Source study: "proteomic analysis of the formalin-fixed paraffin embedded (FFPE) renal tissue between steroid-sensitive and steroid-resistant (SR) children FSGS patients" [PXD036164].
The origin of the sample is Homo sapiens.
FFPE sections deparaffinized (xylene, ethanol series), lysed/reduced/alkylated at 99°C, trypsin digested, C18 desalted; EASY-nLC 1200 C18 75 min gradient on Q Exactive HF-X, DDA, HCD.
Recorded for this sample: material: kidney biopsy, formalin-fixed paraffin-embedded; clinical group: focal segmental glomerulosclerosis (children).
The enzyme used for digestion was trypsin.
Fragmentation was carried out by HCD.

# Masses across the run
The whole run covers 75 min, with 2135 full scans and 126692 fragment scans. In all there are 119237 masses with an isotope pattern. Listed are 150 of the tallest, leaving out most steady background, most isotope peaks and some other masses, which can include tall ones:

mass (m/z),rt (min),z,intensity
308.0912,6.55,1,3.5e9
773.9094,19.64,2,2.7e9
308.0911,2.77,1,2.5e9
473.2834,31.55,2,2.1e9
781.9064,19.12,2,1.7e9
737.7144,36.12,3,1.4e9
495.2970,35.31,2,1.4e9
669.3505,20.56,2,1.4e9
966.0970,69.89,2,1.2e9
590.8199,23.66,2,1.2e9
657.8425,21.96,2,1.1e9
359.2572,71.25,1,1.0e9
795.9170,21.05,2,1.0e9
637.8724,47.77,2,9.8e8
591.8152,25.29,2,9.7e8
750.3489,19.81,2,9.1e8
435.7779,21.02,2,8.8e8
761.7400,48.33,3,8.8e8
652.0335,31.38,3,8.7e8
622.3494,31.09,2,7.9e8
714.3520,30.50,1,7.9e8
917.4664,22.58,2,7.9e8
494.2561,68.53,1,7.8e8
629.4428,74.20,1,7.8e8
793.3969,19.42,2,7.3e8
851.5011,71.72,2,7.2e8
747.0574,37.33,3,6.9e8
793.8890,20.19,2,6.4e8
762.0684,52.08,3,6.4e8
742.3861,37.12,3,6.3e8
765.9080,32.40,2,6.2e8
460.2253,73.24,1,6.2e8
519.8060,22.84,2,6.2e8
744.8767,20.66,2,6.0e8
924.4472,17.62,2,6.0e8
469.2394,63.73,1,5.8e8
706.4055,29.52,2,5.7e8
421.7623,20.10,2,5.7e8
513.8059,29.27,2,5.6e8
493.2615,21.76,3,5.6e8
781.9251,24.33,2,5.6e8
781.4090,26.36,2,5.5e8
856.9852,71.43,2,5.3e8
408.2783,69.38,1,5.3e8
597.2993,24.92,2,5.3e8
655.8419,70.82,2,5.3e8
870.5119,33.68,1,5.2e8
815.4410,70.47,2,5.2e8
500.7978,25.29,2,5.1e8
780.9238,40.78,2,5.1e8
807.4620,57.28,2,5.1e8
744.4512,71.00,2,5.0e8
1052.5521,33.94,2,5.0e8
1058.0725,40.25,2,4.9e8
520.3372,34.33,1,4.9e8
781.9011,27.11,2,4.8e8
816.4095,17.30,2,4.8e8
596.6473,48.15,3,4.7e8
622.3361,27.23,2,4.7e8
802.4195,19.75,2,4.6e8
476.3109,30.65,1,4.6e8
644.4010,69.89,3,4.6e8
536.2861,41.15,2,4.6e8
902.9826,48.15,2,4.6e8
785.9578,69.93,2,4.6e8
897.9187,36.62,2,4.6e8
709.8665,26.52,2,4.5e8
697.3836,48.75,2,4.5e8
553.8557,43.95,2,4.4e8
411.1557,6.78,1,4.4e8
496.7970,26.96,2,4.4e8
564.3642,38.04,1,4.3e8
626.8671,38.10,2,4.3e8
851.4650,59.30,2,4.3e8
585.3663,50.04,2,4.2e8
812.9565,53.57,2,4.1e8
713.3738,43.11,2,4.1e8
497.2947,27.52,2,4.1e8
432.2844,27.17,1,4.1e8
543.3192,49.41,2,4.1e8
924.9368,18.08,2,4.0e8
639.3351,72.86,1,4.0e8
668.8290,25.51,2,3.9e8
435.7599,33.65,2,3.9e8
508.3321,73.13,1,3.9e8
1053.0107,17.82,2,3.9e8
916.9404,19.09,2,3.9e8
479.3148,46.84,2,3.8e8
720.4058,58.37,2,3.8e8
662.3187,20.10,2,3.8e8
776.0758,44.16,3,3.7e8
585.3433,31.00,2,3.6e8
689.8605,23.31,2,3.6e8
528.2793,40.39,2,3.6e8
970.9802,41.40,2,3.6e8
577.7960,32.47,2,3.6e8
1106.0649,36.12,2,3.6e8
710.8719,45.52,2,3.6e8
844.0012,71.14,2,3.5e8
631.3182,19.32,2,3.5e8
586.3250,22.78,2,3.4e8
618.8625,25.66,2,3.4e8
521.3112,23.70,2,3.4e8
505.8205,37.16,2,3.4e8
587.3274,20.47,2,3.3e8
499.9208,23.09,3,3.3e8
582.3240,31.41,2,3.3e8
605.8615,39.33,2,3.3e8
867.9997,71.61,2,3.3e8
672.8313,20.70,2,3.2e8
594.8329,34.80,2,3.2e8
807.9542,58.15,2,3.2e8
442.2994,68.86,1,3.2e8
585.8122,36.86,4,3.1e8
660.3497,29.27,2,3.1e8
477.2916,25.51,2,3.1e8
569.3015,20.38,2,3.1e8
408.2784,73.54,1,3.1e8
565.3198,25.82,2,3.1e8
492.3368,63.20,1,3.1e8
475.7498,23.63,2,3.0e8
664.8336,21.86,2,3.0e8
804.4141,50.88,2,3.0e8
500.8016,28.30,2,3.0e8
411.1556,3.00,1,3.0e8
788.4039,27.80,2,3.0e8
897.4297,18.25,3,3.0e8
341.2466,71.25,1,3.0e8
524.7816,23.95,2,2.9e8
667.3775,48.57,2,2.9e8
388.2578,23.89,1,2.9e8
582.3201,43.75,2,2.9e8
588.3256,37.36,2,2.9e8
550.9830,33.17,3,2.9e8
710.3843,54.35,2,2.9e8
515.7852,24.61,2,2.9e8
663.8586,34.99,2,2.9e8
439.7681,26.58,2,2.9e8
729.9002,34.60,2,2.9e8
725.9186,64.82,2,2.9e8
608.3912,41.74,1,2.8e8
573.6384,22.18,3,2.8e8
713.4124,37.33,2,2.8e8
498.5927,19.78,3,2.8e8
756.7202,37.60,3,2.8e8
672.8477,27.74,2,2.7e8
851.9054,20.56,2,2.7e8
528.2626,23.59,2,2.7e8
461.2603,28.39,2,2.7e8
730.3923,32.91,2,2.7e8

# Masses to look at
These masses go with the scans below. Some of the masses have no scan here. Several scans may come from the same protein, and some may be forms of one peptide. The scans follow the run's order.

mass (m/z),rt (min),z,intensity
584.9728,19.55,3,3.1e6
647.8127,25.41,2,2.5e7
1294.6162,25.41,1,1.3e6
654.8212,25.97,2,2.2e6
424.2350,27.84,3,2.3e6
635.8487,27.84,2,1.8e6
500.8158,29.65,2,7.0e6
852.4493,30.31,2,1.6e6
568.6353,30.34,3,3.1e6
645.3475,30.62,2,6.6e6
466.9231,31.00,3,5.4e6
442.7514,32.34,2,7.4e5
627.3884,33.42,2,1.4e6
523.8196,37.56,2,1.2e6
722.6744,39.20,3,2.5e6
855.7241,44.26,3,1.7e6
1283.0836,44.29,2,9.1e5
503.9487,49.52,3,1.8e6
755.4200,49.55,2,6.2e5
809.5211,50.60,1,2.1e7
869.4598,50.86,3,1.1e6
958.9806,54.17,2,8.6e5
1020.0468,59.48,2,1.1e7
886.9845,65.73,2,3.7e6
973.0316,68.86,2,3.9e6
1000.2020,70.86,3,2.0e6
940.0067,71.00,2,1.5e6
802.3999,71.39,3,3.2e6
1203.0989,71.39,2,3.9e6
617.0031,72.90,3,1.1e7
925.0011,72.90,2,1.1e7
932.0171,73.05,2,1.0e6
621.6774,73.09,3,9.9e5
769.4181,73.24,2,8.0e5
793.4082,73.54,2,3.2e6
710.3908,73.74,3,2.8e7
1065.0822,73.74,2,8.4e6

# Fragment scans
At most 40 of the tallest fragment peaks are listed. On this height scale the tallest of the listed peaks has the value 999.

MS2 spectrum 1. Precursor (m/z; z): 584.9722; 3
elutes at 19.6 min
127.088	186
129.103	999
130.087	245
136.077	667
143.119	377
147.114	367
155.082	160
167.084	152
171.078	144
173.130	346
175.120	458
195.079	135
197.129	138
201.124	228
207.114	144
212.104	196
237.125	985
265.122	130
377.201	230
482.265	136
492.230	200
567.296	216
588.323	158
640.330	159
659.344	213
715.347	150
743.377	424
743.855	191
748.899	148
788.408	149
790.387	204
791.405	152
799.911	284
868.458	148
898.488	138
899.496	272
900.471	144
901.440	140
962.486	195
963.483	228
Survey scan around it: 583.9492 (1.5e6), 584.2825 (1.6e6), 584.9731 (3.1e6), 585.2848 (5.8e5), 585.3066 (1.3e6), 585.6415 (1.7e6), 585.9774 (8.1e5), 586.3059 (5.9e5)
Peaks accounted for:
| m/z | ion |
|---|---|
| 147.114 | y1 |
| 377.201 | y3 |
| 492.230 | y4 |
| 790.387 | y7 |
| 748.899 | y13++ |
| 963.483 | b8 |
| 129.103 | y1-H2O |
| 130.087 | y1-NH3 |
| 901.440 | y8-NH3 |
| 640.330 | y11-NH3++ |
| 567.296 | b5-H2O |
Best match: [Carbamidomethyl]-QASIQHIQNAIDTEK
Certainty: 0.25
Runners-up: QASIQH[Carbamidomethyl]IQNAIDTEK 0.10

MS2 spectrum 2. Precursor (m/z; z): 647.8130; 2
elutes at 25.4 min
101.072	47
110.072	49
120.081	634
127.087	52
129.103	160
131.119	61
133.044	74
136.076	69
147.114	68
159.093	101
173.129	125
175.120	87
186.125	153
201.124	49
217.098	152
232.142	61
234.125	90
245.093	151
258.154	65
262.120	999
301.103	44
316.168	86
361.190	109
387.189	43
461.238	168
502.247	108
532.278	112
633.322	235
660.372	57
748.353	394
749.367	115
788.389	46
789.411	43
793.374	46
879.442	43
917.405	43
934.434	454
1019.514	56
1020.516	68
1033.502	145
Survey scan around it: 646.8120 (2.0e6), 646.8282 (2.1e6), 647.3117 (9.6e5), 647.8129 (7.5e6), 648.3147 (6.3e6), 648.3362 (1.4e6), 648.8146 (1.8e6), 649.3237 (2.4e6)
Peaks accounted for:
| m/z | ion |
|---|---|
| 147.114 | y1 |
| 461.238 | y4 |
| 532.278 | y5 |
| 633.322 | y6 |
| 748.353 | y7 |
| 934.434 | y8 |
| 1033.502 | y9 |
| 262.120 | b2 |
| 361.190 | b3 |
| 129.103 | y1-H2O |
| 387.189 | y3-NH3 |
| 917.405 | y8-NH3 |
| 245.093 | b2-NH3 |
| 234.125 | a2 |
| 101.072 | imm. Q |
| 120.081 | imm. F |
| 159.093 | imm. W |
Best match: FNVWDTAGQEK
Certainty: 0.99

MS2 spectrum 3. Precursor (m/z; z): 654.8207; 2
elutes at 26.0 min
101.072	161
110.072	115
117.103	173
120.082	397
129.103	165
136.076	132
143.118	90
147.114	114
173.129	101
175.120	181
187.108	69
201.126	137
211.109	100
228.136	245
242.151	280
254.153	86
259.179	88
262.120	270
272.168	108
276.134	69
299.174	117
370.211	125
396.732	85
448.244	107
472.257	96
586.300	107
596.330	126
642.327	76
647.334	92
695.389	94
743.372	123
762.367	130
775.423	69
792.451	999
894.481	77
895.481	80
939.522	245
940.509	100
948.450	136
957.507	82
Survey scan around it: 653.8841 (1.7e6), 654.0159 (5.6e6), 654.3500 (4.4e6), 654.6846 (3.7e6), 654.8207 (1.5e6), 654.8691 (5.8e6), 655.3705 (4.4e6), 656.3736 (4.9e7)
Against scan 2, this peptide measures about 14.02 Da heavier. Shared peaks include scan 2's b2 and y1. Shifted by that mass: that scan's y6 to 647.334, y7 to 762.367, y8 to 948.450.
Peaks accounted for:
| m/z | ion |
|---|---|
| 147.114 | y1 |
| 647.334 | y6 |
| 762.367 | y7 |
| 948.450 | y8 |
| 262.120 | b2 |
| 129.103 | y1-H2O |
| 101.072 | imm. Q |
| 120.082 | imm. F |
Best match: FNVWDTAGQE[Methyl]K
Certainty: 0.85

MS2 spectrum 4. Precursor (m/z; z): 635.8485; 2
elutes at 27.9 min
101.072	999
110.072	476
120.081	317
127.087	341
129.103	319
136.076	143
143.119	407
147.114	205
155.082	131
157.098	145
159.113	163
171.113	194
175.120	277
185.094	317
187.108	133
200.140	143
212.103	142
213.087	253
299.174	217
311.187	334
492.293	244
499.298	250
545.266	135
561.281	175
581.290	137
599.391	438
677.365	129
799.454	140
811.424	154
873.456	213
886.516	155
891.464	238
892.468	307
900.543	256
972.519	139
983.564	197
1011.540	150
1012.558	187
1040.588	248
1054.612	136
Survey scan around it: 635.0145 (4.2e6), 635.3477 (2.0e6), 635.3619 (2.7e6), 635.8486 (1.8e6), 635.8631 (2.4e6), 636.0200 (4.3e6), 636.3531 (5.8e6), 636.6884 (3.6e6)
Peaks accounted for:
| m/z | ion |
|---|---|
| 147.114 | y1 |
| 873.456 | y7 |
| 972.519 | y8 |
| 171.113 | b2 |
| 299.174 | b3 |
| 129.103 | y1-H2O |
| 143.119 | a2 |
| 101.072 | imm. Q |
| 110.072 | imm. H |
| 120.081 | imm. F |
Best match: GLQVALEEFHK
Certainty: 0.90

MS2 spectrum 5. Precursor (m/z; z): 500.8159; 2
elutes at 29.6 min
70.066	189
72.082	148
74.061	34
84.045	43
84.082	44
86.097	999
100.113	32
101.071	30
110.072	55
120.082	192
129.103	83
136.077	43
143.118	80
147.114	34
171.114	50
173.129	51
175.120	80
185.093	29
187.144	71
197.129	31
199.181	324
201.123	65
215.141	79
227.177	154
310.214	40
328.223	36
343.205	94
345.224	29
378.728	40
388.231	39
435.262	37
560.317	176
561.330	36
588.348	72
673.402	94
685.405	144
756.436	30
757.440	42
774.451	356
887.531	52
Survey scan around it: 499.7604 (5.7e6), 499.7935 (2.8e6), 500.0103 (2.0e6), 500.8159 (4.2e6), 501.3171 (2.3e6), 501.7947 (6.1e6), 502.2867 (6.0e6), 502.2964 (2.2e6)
Peaks accounted for:
| m/z | ion |
|---|---|
| 175.120 | y1 |
| 345.224 | y3 |
| 560.317 | y5 |
| 673.402 | y6 |
| 774.451 | y7 |
| 887.531 | y8 |
| 227.177 | b2 |
| 328.223 | b3 |
| 756.436 | y7-H2O |
| 378.728 | y7-H2O++ |
| 435.262 | y8-H2O++ |
| 310.214 | b3-H2O |
| 199.181 | a2 |
| 143.118 | int. IG-CO |
| 171.114 | int. IG |
| 173.129 | int. LS-CO |
| 187.144 | int. LT-CO |
| 197.129 | int. LT-H2O |
| 201.123 | int. LS |
| 215.141 | int. LT |
| 74.061 | imm. T |
| 84.045 | imm. Q-NH3 |
| 86.097 | imm. L/I |
| 101.071 | imm. Q |
Best match: ILTLSQIGR
Certainty: 0.99

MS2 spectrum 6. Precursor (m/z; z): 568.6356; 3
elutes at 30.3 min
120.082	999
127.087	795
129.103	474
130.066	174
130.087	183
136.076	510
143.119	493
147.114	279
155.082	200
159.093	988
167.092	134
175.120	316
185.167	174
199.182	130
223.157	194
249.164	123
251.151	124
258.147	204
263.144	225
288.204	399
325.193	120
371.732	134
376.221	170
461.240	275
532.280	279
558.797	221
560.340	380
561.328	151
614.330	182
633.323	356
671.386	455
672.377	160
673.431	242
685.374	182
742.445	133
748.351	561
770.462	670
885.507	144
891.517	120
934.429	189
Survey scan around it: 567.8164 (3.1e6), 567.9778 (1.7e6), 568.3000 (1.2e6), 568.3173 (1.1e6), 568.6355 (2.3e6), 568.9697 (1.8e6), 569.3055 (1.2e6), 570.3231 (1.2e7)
Compared with scan 2, this peptide measures about 409.27 Da heavier. Shared peaks include that scan's y1, y4, y5, y6, y7 and y8. Shifted by that mass: scan 2's b2 to 671.386 (b6 here), b3 to 770.462 (b7 here).
Peaks accounted for:
| m/z | ion |
|---|---|
| 147.114 | y1 |
| 461.240 | y4 |
| 532.280 | y5 |
| 633.323 | y6 |
| 748.351 | y7 |
| 934.429 | y8 |
| 155.082 | b2 |
| 671.386 | b6 |
| 770.462 | b7 |
| 129.103 | y1-H2O |
| 130.087 | y1-NH3 |
| 258.147 | y2-H2O |
| 130.066 | y2-NH3++ |
| 127.087 | a2 |
| 120.082 | imm. F |
| 159.093 | imm. W |
Best match: GPIK[Methyl]FNVWDTAGQEK
Certainty: 0.85

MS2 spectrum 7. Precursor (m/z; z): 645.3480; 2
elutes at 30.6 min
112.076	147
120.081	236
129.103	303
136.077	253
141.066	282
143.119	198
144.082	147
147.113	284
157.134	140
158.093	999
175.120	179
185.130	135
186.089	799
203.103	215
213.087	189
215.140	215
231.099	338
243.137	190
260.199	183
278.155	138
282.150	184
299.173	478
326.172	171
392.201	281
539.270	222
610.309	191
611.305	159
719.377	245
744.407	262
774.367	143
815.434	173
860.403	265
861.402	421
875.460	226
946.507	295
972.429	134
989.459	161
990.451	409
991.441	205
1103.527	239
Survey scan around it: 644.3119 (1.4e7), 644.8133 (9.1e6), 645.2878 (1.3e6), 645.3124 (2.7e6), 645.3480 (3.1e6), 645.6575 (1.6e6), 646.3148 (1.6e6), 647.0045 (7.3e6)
Peaks accounted for:
| m/z | ion |
|---|---|
| 147.113 | y1 |
| 260.199 | y2 |
| 719.377 | y6 |
| 875.460 | y7 |
| 946.507 | y8 |
| 231.099 | b2 |
| 129.103 | y1-H2O |
| 213.087 | b2-H2O |
| 326.172 | b3-H2O |
| 203.103 | a2 |
Best match: ETIAK[Formyl]C[Carbamidomethyl]IADLK
Certainty: 0.90

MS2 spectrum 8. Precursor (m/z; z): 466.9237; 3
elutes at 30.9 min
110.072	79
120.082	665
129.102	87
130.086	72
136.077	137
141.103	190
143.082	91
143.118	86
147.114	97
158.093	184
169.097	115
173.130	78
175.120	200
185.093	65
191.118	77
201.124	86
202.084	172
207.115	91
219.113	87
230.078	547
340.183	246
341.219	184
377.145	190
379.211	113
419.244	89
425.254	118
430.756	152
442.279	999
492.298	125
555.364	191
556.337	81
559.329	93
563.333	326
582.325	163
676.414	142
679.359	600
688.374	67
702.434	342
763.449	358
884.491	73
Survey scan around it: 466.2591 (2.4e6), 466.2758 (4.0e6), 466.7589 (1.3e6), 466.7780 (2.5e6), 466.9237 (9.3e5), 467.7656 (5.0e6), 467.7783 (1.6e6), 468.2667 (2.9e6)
Peaks accounted for:
| m/z | ion |
|---|---|
| 147.114 | y1 |
| 884.491 | y8 |
| 129.102 | y1-H2O |
| 130.086 | y1-NH3 |
| 110.072 | imm. H |
| 120.082 | imm. F |
| 136.077 | imm. Y |
Best match: LYTHSYLGFGLK
Certainty: 0.60

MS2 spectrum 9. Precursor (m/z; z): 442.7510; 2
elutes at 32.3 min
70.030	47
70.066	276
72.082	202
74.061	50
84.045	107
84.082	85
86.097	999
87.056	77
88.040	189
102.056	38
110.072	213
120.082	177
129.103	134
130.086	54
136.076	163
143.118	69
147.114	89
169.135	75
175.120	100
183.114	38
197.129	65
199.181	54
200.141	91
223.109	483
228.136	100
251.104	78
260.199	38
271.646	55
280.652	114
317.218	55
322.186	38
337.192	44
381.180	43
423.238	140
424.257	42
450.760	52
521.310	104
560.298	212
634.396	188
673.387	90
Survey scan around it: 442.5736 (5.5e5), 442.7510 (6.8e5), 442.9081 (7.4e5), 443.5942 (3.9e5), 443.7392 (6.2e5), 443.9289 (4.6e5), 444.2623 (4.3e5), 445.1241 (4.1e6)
Peaks accounted for:
| m/z | ion |
|---|---|
| 147.114 | y1 |
| 260.199 | y2 |
| 317.218 | y3 |
| 521.310 | y5 |
| 634.396 | y6 |
| 251.104 | b2 |
| 129.103 | y1-H2O |
| 130.086 | y1-NH3 |
| 223.109 | a2 |
| 84.082 | imm. K-NH3 |
| 86.097 | imm. L/I |
| 120.082 | imm. F |
| 136.076 | imm. Y |
Best match: SYLGFGLK
Certainty: 0.85

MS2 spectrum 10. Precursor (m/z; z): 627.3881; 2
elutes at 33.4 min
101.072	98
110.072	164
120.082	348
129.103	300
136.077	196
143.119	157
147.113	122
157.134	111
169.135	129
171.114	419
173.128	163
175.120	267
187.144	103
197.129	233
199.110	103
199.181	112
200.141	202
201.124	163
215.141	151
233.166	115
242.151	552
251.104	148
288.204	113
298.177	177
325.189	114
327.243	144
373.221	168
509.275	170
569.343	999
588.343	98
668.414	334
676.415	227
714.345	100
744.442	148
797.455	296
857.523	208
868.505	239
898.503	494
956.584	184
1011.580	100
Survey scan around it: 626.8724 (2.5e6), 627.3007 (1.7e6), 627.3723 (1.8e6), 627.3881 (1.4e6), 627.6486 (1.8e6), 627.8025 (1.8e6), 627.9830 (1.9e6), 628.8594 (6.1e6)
Peaks accounted for:
| m/z | ion |
|---|---|
| 175.120 | y1 |
| 288.204 | y2 |
| 588.343 | y6 |
| 744.442 | y7 |
| 857.523 | y8 |
| 956.584 | y9 |
| 199.110 | b2 |
| 298.177 | b3 |
| 171.114 | a2 |
Best match: TPVVLK[Formyl]ATAGLR
Certainty: 0.85

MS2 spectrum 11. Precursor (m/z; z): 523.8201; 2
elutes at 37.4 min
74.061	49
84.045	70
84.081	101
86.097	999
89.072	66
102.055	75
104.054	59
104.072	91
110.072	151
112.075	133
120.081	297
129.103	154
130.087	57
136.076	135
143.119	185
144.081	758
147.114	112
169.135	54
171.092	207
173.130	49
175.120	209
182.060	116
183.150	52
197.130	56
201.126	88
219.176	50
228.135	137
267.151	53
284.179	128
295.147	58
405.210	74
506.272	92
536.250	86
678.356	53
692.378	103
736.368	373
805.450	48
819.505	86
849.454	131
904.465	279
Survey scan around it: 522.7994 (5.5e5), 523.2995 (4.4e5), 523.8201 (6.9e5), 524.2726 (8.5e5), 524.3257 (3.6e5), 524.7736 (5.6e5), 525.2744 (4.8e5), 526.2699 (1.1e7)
Peaks accounted for: none
Best match: unknown

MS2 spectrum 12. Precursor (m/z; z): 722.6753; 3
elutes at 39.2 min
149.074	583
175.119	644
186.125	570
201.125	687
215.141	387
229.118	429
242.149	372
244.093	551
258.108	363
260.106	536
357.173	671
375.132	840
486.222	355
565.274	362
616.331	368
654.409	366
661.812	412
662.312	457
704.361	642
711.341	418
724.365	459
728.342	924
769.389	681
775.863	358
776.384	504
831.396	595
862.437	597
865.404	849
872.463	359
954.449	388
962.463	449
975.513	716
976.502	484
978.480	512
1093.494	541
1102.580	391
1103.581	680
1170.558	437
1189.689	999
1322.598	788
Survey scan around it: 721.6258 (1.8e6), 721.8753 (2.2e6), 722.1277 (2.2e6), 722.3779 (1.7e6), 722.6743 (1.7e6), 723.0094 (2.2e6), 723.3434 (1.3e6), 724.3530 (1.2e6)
Peaks accounted for:
| m/z | ion |
|---|---|
| 175.119 | y1 |
| 565.274 | y4 |
| 728.342 | y5 |
| 865.404 | y6 |
| 978.480 | y7 |
| 1093.494 | y8 |
| 1322.598 | y10 |
| 661.812 | y10++ |
| 711.341 | y11++ |
| 775.863 | y12++ |
| 260.106 | b2 |
| 375.132 | b3 |
| 831.396 | y13-NH3++ |
| 357.173 | int. QDL |
| 486.222 | int. DLQE |
| 662.312 | y10++ isotope |
Best match: MQDLQEVTQDLHYENFR
Certainty: 0.99

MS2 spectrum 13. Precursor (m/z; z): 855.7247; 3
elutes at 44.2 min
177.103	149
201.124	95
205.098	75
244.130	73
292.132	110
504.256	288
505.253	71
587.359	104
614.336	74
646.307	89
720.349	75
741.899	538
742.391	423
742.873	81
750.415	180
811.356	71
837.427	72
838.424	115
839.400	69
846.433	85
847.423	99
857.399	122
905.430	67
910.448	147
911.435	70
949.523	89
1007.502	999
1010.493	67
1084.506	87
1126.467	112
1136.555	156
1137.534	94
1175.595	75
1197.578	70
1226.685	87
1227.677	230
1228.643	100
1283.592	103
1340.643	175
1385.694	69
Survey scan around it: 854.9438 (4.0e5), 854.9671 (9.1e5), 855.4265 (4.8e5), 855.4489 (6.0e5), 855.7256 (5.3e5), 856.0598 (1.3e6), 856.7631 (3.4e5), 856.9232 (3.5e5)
Peaks accounted for:
| m/z | ion |
|---|---|
| 587.359 | y5 |
| 750.415 | y6 |
| 910.448 | y7 |
| 1007.502 | y8 |
| 504.256 | y8++ |
| 1136.555 | y9 |
| 1283.592 | y10 |
| 1340.643 | y11 |
| 720.349 | y12++ |
| 1137.534 | y20++ |
| 292.132 | b2 |
| 811.356 | b7 |
| 1126.467 | b10 |
Best match: YQYGGNQEGEVGFEPC[Carbamidomethyl]YAEVLR
Certainty: 0.90

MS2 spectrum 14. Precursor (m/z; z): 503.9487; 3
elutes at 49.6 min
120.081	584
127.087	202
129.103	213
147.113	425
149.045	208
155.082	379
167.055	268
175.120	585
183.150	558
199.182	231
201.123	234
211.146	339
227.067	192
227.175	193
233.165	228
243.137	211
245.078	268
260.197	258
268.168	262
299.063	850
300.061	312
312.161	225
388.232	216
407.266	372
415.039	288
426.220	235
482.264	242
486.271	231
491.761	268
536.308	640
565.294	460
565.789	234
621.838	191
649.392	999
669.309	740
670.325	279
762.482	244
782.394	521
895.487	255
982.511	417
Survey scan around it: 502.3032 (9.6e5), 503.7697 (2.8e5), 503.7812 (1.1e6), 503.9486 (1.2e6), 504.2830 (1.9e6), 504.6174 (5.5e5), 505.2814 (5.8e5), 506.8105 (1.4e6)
Peaks accounted for:
| m/z | ion |
|---|---|
| 175.120 | y1 |
| 426.220 | y3 |
| 669.309 | y5 |
| 782.394 | y6 |
| 895.487 | y7 |
| 982.511 | y8 |
| 491.761 | y8++ |
| 565.294 | y9++ |
| 621.838 | y10++ |
| 268.168 | b3 |
| 120.081 | imm. F |
Best match: LGPLFSLLNENHR
Certainty: 0.99
Probable second peptide in the scan: EDILEFIK, 2+, precursor 503.78. Ions: y1 147.113, b2 245.078, y2 260.197, y3 407.266, y4 536.308, y5 649.392, y6 762.482

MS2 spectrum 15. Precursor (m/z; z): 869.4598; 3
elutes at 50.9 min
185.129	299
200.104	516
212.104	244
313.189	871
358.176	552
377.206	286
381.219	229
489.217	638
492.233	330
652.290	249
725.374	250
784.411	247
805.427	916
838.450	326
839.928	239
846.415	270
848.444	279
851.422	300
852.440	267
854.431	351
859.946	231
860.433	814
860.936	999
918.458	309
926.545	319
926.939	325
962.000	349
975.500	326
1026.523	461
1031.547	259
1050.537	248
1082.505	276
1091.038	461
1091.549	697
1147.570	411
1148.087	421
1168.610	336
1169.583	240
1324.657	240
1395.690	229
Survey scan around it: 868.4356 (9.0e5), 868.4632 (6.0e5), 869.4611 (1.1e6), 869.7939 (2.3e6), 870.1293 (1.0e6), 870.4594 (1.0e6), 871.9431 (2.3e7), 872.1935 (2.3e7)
Peaks accounted for:
| m/z | ion |
|---|---|
| 377.206 | y3 |
| 492.233 | y4 |
| 918.458 | y8 |
| 1031.547 | y9 |
| 1168.610 | y10 |
| 784.411 | y14++ |
| 848.444 | y15++ |
| 962.000 | y17++ |
| 1026.523 | y18++ |
| 1091.038 | y19++ |
| 1147.570 | y20++ |
| 185.129 | b2 |
| 313.189 | b3 |
| 839.928 | y15-NH3++ |
| 1091.549 | y19++ isotope |
Best match: LAQLEEAK[Formyl]QASIQHIQNAIDTEK
Certainty: 0.90

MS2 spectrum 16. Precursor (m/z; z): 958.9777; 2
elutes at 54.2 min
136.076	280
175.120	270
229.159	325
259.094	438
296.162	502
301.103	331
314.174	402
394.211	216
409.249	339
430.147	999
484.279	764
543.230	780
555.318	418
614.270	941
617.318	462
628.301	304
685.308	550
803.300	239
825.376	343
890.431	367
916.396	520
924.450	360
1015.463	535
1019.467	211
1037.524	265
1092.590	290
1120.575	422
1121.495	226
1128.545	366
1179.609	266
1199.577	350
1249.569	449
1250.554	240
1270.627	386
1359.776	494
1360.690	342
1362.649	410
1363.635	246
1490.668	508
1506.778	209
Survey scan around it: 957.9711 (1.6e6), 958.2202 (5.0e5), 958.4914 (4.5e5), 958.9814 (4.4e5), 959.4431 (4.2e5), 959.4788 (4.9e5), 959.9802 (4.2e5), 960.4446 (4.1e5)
Peaks accounted for:
| m/z | ion |
|---|---|
| 175.120 | y1 |
| 617.318 | y5 |
| 890.431 | y8 |
| 1019.467 | y9 |
| 1249.569 | y11 |
| 1362.649 | y12 |
| 314.174 | b3 |
| 484.279 | b5 |
| 555.318 | b6 |
| 296.162 | b3-H2O |
| 409.249 | b4-H2O |
Best match: [Formyl]-LATLGALETEGTDGHTFR
Certainty: 0.40

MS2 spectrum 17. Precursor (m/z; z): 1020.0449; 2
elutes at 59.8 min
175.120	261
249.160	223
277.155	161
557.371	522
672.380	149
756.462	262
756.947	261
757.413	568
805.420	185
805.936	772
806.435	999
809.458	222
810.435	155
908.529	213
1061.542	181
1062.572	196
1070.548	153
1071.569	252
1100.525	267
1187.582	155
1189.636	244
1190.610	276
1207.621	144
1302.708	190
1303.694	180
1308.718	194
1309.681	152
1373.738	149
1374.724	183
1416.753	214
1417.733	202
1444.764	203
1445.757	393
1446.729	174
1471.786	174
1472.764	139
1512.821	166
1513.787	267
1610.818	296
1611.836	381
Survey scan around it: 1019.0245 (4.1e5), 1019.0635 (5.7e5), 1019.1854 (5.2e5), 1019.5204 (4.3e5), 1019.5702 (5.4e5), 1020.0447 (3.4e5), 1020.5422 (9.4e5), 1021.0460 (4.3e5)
Peaks accounted for:
| m/z | ion |
|---|---|
| 557.371 | y5 |
| 672.380 | y6 |
| 809.458 | y7 |
| 908.529 | y8 |
| 1308.718 | y12 |
| 1471.786 | y13 |
| 277.155 | b2 |
| 1189.636 | y11-H2O |
| 249.160 | a2 |
Best match: YLGSFYTDALVHDPLSLK
Certainty: 0.90

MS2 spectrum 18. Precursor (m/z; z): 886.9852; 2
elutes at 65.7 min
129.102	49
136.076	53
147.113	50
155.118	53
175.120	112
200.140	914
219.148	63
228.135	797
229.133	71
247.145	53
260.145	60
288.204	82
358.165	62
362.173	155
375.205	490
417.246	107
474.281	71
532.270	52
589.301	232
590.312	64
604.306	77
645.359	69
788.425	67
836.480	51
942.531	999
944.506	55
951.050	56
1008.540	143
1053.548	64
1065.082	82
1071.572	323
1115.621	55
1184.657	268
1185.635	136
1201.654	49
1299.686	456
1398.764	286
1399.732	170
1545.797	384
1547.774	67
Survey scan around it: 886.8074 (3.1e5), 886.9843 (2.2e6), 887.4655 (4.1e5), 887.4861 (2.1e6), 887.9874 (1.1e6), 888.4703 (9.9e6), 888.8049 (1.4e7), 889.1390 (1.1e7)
Peaks accounted for:
| m/z | ion |
|---|---|
| 175.120 | y1 |
| 288.204 | y2 |
| 417.246 | y3 |
| 532.270 | y4 |
| 645.359 | y5 |
| 942.531 | y8 |
| 1071.572 | y9 |
| 1184.657 | y10 |
| 1299.686 | y11 |
| 1398.764 | y12 |
| 228.135 | b2 |
| 375.205 | b3 |
| 589.301 | b5 |
| 200.140 | a2 |
| 219.148 | int. VF-CO |
| 247.145 | int. VF |
| 358.165 | int. DLE |
| 362.173 | int. FVD |
Best match: [Carbamidomethyl]-AVFVDLEPTVIDEIR
Certainty: 0.70

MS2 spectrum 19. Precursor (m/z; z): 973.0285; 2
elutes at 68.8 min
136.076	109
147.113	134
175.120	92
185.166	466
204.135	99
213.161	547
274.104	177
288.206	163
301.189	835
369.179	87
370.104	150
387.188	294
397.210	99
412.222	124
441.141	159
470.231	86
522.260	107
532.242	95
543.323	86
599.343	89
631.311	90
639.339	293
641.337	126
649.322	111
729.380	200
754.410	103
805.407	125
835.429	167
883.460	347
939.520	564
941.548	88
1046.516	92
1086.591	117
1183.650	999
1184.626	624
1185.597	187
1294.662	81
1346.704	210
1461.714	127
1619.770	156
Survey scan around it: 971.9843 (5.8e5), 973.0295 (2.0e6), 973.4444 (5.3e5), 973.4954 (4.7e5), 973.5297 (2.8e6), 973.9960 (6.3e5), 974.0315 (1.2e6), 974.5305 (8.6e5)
Peaks accounted for:
| m/z | ion |
|---|---|
| 147.113 | y1 |
| 204.135 | y2 |
| 301.189 | y3 |
| 729.380 | y7 |
| 939.520 | y9 |
| 1086.591 | y10 |
| 1183.650 | y11 |
| 1346.704 | y12 |
| 213.161 | b2 |
| 599.343 | b6 |
| 412.222 | y4-H2O |
| 185.166 | a2 |
| 274.104 | int. GTD |
| 387.188 | int. LGTD |
| 397.210 | int. PLGE |
| 639.339 | int. PLGELE |
| 641.337 | int. PFPLGE |
| 136.076 | imm. Y |
Best match: VILGTDYPFPLGELEPGK
Certainty: 0.99

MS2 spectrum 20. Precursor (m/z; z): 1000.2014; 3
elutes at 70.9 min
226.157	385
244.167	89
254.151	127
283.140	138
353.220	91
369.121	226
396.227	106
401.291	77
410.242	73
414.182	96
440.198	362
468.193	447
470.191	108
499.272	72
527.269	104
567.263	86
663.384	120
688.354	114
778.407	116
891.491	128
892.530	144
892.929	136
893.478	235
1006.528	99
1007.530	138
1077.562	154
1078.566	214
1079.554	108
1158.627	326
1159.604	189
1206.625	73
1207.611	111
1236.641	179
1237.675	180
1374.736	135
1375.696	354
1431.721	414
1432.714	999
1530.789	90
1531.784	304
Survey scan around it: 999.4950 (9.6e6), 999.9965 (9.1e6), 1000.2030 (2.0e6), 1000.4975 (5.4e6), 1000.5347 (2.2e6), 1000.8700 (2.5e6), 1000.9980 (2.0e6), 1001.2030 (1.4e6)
Peaks accounted for:
| m/z | ion |
|---|---|
| 244.167 | y2 |
| 1158.627 | y11 |
| 1236.641 | y23++ |
| 414.182 | b4 |
| 527.269 | b5 |
| 226.157 | y2-H2O |
| 499.272 | a5 |
Best match: MPGQLPILEGEVFDSVKPGLSAFVDQPK
Certainty: 0.60

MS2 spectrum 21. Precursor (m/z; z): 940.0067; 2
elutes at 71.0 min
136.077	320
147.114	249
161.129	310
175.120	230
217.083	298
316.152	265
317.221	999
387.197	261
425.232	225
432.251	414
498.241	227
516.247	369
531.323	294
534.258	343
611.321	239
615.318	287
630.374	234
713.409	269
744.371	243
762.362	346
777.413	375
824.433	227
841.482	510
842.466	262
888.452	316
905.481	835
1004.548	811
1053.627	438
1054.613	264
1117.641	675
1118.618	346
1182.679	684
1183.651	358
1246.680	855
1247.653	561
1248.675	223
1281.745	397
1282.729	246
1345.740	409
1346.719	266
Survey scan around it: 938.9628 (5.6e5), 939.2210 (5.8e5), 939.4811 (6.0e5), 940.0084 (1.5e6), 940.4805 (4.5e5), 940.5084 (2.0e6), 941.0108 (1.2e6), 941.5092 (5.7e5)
Peaks accounted for: none
Best match: unidentified

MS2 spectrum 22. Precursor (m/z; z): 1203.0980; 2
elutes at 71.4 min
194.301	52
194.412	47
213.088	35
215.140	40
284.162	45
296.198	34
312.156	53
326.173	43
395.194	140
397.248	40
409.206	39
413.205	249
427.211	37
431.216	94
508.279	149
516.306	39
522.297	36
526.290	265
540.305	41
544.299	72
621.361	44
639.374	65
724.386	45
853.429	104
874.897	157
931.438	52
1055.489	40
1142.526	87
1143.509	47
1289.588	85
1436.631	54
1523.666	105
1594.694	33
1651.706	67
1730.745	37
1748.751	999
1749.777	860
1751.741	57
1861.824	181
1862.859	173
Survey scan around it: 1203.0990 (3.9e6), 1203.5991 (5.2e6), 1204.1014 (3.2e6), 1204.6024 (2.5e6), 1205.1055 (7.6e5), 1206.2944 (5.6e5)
Peaks accounted for:
| m/z | ion |
|---|---|
| 724.386 | y6 |
| 853.429 | y7 |
| 1055.489 | y9 |
| 1142.526 | y10 |
| 1289.588 | y11 |
| 1436.631 | y12 |
| 1523.666 | y13 |
| 1594.694 | y14 |
| 874.897 | y16++ |
| 931.438 | y17++ |
| 431.216 | b4 |
| 544.299 | b5 |
| 213.088 | b2-H2O |
| 312.156 | b3-H2O |
| 413.205 | b4-H2O |
| 526.290 | b5-H2O |
| 639.374 | b6-H2O |
| 516.306 | a5 |
Best match: ETVTILPGASFFSSDESFAMIR
Certainty: 0.99

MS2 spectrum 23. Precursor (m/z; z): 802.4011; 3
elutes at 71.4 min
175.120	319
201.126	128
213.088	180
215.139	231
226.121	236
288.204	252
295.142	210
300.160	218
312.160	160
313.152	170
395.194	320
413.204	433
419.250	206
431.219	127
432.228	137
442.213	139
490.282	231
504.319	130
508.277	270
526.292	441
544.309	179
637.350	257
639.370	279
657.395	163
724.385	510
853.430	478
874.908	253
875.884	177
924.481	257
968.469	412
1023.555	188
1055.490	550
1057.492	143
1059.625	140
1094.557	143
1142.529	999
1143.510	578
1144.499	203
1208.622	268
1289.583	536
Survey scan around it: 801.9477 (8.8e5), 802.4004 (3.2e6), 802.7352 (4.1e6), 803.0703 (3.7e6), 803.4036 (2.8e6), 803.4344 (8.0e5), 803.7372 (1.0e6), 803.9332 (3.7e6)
Same neutral mass as scan 22, in a different charge state and at about the same time. Shared peaks include that scan's b4, b5, y6, y7, y9, y10, y11 and y16++.
Peaks accounted for:
| m/z | ion |
|---|---|
| 175.120 | y1 |
| 288.204 | y2 |
| 419.250 | y3 |
| 490.282 | y4 |
| 637.350 | y5 |
| 724.385 | y6 |
| 853.430 | y7 |
| 968.469 | y8 |
| 1055.490 | y9 |
| 1142.529 | y10 |
| 1289.583 | y11 |
| 874.908 | y16++ |
| 431.219 | b4 |
| 544.309 | b5 |
| 657.395 | b6 |
| 213.088 | b2-H2O |
| 312.160 | b3-H2O |
| 413.204 | b4-H2O |
| 526.292 | b5-H2O |
| 639.370 | b6-H2O |
| 201.126 | int. TV |
| 215.139 | int. TI |
| 226.121 | int. PGA |
| 313.152 | int. PGAS |
Best match: ETVTILPGASFFSSDESFAMIR
Certainty: 0.99

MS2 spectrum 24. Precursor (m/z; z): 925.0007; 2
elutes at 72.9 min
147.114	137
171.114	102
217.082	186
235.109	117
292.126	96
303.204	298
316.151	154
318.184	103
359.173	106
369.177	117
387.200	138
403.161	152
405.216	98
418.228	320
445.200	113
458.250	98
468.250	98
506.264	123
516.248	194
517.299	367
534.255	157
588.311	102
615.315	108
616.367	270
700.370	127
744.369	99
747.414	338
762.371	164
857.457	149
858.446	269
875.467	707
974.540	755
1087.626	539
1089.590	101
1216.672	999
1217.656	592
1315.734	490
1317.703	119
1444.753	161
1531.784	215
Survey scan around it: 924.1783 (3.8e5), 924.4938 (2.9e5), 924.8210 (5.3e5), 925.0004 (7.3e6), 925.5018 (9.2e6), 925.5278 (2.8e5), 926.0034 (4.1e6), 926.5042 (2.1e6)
Peaks accounted for:
| m/z | ion |
|---|---|
| 147.114 | y1 |
| 303.204 | y3 |
| 418.228 | y4 |
| 517.299 | y5 |
| 616.367 | y6 |
| 747.414 | y7 |
| 974.540 | y9 |
| 1087.626 | y10 |
| 1216.672 | y11 |
| 1315.734 | y12 |
| 1444.753 | y13 |
| 1531.784 | y14 |
| 171.114 | b2 |
| 318.184 | b3 |
| 405.216 | b4 |
| 534.255 | b5 |
| 762.371 | b7 |
| 875.467 | b8 |
| 858.446 | y8-NH3 |
| 387.200 | b4-H2O |
| 516.248 | b5-H2O |
| 615.315 | b6-H2O |
| 744.369 | b7-H2O |
| 857.457 | b8-H2O |
| 506.264 | a5 |
| 217.082 | int. SE |
| 235.109 | int. FS |
| 316.151 | int. SEV |
Best match: LGFSEVELVQMVVDGVK
Certainty: 0.99

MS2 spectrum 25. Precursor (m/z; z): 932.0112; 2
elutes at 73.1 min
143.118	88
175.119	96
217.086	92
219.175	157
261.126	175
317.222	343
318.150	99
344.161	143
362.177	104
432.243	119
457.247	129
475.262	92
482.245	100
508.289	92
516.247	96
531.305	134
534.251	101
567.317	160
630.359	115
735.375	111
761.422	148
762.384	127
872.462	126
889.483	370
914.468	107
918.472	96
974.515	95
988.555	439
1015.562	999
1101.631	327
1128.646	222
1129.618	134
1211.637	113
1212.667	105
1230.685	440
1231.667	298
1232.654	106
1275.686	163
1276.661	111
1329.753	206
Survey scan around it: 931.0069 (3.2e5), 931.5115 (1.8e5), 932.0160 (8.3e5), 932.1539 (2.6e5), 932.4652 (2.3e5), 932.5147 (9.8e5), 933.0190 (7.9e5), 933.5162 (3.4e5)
Peaks accounted for: none
Best match: no peptide assigned

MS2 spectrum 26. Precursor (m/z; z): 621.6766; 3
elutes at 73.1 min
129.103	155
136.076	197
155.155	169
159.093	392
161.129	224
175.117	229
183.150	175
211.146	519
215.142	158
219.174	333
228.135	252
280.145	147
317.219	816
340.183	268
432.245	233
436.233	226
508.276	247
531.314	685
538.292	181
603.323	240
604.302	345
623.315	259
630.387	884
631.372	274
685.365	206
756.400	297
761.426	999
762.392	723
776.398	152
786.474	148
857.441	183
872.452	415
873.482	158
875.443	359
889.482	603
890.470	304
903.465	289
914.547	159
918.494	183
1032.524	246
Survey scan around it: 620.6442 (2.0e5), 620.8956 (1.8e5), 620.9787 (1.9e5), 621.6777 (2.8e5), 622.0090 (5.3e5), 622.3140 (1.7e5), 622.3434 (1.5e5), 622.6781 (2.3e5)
Peaks accounted for: none
Best match: unassigned

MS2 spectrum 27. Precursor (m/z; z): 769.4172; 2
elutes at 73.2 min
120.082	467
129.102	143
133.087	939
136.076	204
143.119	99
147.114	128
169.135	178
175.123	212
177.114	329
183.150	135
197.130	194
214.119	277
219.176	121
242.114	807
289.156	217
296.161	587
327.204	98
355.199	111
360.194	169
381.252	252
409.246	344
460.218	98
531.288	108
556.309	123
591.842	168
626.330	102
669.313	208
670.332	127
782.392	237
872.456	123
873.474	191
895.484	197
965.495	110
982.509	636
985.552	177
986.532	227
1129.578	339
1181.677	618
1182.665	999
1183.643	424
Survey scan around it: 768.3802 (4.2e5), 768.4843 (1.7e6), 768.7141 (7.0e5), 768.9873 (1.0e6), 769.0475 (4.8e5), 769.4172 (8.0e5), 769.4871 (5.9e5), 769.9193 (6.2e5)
Against scan 14, the neutral mass is about 28.00 Da heavier. Shared peaks include that scan's y5, y6, y7 and y8. Shifted by that mass: that scan's b3 to 296.161.
Peaks accounted for:
| m/z | ion |
|---|---|
| 669.313 | y5 |
| 782.392 | y6 |
| 895.484 | y7 |
| 982.509 | y8 |
| 1129.578 | y9 |
| 296.161 | b3 |
| 409.246 | b4 |
| 556.309 | b5 |
| 381.252 | a4 |
| 120.082 | imm. F |
Best match: [Formyl]-LGPLFSLLNENHR
Certainty: 0.85

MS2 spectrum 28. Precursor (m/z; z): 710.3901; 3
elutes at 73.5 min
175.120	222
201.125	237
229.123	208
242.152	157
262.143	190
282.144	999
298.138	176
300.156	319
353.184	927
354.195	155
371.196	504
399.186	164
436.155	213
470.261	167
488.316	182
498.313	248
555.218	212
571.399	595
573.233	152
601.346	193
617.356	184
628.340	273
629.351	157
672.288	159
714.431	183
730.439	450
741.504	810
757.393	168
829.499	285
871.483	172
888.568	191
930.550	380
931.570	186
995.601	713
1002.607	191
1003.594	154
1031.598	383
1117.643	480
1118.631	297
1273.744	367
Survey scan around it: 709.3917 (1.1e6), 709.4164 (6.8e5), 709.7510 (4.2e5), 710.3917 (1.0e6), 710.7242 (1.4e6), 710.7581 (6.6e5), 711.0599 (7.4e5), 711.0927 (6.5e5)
Peaks accounted for:
| m/z | ion |
|---|---|
| 175.120 | y1 |
| 571.399 | y5 |
| 741.504 | y7 |
| 888.568 | y8 |
| 1002.607 | y9 |
| 1117.643 | y10 |
| 1273.744 | y12 |
| 300.156 | b3 |
| 371.196 | b4 |
| 470.261 | b5 |
| 871.483 | y17-NH3++ |
| 282.144 | b3-H2O |
| 353.184 | b4-H2O |
Best match: [Formyl]-GLTAVSNNAGVDNFGLGLLLR
Certainty: 0.90

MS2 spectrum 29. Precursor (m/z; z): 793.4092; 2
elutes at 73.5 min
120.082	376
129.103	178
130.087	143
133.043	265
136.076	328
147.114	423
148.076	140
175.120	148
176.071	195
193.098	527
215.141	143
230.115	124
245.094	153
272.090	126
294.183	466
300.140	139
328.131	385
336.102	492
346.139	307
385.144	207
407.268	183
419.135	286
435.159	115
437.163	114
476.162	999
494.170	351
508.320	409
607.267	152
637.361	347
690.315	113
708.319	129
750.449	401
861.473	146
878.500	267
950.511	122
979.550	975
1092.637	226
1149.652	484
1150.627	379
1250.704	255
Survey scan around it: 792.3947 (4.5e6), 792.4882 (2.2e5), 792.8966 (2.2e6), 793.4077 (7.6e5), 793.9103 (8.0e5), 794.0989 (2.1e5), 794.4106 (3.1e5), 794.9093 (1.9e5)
Peaks accounted for:
| m/z | ion |
|---|---|
| 147.114 | y1 |
| 294.183 | y2 |
| 407.268 | y3 |
| 508.320 | y4 |
| 637.361 | y5 |
| 750.449 | y6 |
| 878.500 | y7 |
| 979.550 | y8 |
| 1092.637 | y9 |
| 1149.652 | y10 |
| 1250.704 | y11 |
| 176.071 | b1 |
| 336.102 | b2 |
| 494.170 | b4 |
| 129.103 | y1-H2O |
| 130.087 | y1-NH3 |
| 861.473 | y7-NH3 |
| 419.135 | b3-H2O |
| 476.162 | b4-H2O |
| 148.076 | a1 |
| 215.141 | int. LT |
| 230.115 | int. TQ |
| 120.082 | imm. F |
| 133.043 | imm. C(cam) |
Best match: [Formyl]-FC[Carbamidomethyl]TGLTQIETLFK
Certainty: 0.90

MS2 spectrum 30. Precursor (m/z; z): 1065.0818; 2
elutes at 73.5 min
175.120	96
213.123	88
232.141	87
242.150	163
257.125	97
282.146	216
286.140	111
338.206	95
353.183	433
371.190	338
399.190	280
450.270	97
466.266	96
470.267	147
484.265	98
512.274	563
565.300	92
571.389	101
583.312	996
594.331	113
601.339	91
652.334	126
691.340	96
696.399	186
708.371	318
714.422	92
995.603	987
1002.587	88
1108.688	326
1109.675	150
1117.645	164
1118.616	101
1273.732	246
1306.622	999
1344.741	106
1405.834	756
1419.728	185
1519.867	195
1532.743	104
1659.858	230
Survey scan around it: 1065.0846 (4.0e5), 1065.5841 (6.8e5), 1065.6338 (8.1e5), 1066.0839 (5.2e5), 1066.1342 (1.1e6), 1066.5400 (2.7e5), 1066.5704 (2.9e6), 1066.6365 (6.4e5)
Peaks accounted for:
| m/z | ion |
|---|---|
| 175.120 | y1 |
| 571.389 | y5 |
| 1117.645 | y10 |
| 1273.732 | y12 |
| 1344.741 | y13 |
| 1659.858 | y16 |
| 371.190 | b4 |
| 470.267 | b5 |
| 282.146 | b3-H2O |
| 353.183 | b4-H2O |
Best match: [Formyl]-GLTAVSNNAGVDNFGLGLLLR
Certainty: 0.35

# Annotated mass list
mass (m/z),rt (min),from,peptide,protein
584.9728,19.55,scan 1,[Carbamidomethyl]-QASIQHIQNAIDTEK (only a guess),"ATP5PB, if the peptide is right"
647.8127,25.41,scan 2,FNVWDTAGQEK,RAN
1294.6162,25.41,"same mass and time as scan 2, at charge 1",FNVWDTAGQEK,RAN
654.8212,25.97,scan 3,FNVWDTAGQE[Methyl]K,RAN
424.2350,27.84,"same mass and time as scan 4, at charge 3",GLQVALEEFHK,RARRES2
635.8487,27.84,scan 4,GLQVALEEFHK,RARRES2
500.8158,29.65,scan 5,ILTLSQIGR,PSMD5
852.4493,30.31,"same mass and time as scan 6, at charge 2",GPIK[Methyl]FNVWDTAGQEK,RAN
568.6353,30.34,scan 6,GPIK[Methyl]FNVWDTAGQEK,RAN
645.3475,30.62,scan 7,ETIAK[Formyl]C[Carbamidomethyl]IADLK,ATP5PB
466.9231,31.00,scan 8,LYTHSYLGFGLK (uncertain),"ENTPD5, if the peptide is right"
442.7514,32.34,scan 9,SYLGFGLK,ENTPD5
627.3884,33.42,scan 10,TPVVLK[Formyl]ATAGLR,ENTPD5
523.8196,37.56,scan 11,not assigned,-
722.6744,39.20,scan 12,MQDLQEVTQDLHYENFR,SEPTIN2
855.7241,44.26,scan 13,YQYGGNQEGEVGFEPC[Carbamidomethyl]YAEVLR,ENTPD5
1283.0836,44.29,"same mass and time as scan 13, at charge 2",YQYGGNQEGEVGFEPC[Carbamidomethyl]YAEVLR,ENTPD5
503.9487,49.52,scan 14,LGPLFSLLNENHR,PSMD5
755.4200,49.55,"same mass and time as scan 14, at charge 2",LGPLFSLLNENHR,PSMD5
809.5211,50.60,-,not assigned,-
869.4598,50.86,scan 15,LAQLEEAK[Formyl]QASIQHIQNAIDTEK,ATP5PB
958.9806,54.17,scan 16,[Formyl]-LATLGALETEGTDGHTFR (only a guess),"ENTPD5, if the peptide is right"
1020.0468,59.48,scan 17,YLGSFYTDALVHDPLSLK,ACMSD
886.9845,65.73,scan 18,[Carbamidomethyl]-AVFVDLEPTVIDEIR (uncertain),"TUBA4A, if the peptide is right"
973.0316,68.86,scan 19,VILGTDYPFPLGELEPGK,ACMSD
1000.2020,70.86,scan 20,MPGQLPILEGEVFDSVKPGLSAFVDQPK (uncertain),"ENTPD5, if the peptide is right"
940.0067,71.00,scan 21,not assigned,-
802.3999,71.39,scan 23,ETVTILPGASFFSSDESFAMIR,OXCT1
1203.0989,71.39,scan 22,ETVTILPGASFFSSDESFAMIR,OXCT1
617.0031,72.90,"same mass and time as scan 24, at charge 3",LGFSEVELVQMVVDGVK,CKB
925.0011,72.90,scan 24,LGFSEVELVQMVVDGVK,CKB
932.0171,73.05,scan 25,not assigned,-
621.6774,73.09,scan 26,not assigned,-
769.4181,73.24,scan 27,[Formyl]-LGPLFSLLNENHR,PSMD5
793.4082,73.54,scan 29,[Formyl]-FC[Carbamidomethyl]TGLTQIETLFK,CKB
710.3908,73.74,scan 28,[Formyl]-GLTAVSNNAGVDNFGLGLLLR,OXCT1
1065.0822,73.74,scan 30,[Formyl]-GLTAVSNNAGVDNFGLGLLLR (only a guess),"OXCT1, if the peptide is right"

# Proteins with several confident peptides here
- Scans 2, 3 and 6: 2 peptides of GTP-binding nuclear protein Ran (RAN, P62826). These scans cover residues 57-71 of its 216 residues.
- Scans 5, 14 and 27: 2 peptides of 26S proteasome non-ATPase regulatory subunit 5 (PSMD5, Q16401). These scans cover residues 46-58 and 101-109 of its 504 residues.
- Scans 7 and 15: 2 peptides of ATP synthase peripheral stalk subunit b, mitochondrial (ATP5PB, P24539). These scans cover residues 132-154 and 234-244 of its 256 residues. Scan 1 may belong here too.
- Scans 9, 10 and 13: 3 peptides of Nucleoside diphosphate phosphatase ENTPD5 (ENTPD5, O75356). These scans cover residues 123-134, 241-248 and 288-309 of its 428 residues. Scans 8, 16 and 20 may belong here too.
- Scans 17 and 19: 2 peptides of 2-amino-3-carboxymuconate-6-semialdehyde decarboxylase (ACMSD, Q8TDX5). These scans cover residues 258-275 and 286-303 of its 336 residues.
- Scans 22, 23 and 28: 2 peptides of Succinyl-CoA:3-ketoacid coenzyme A transferase 1, mitochondrial (OXCT1, P55809). These scans cover residues 84-104 and 369-390 of its 520 residues. Scan 30 may belong here too.
- Scans 24 and 29: 2 peptides of Creatine kinase B-type (CKB, P12277). These scans cover residues 253-265 and 342-358 of its 381 residues.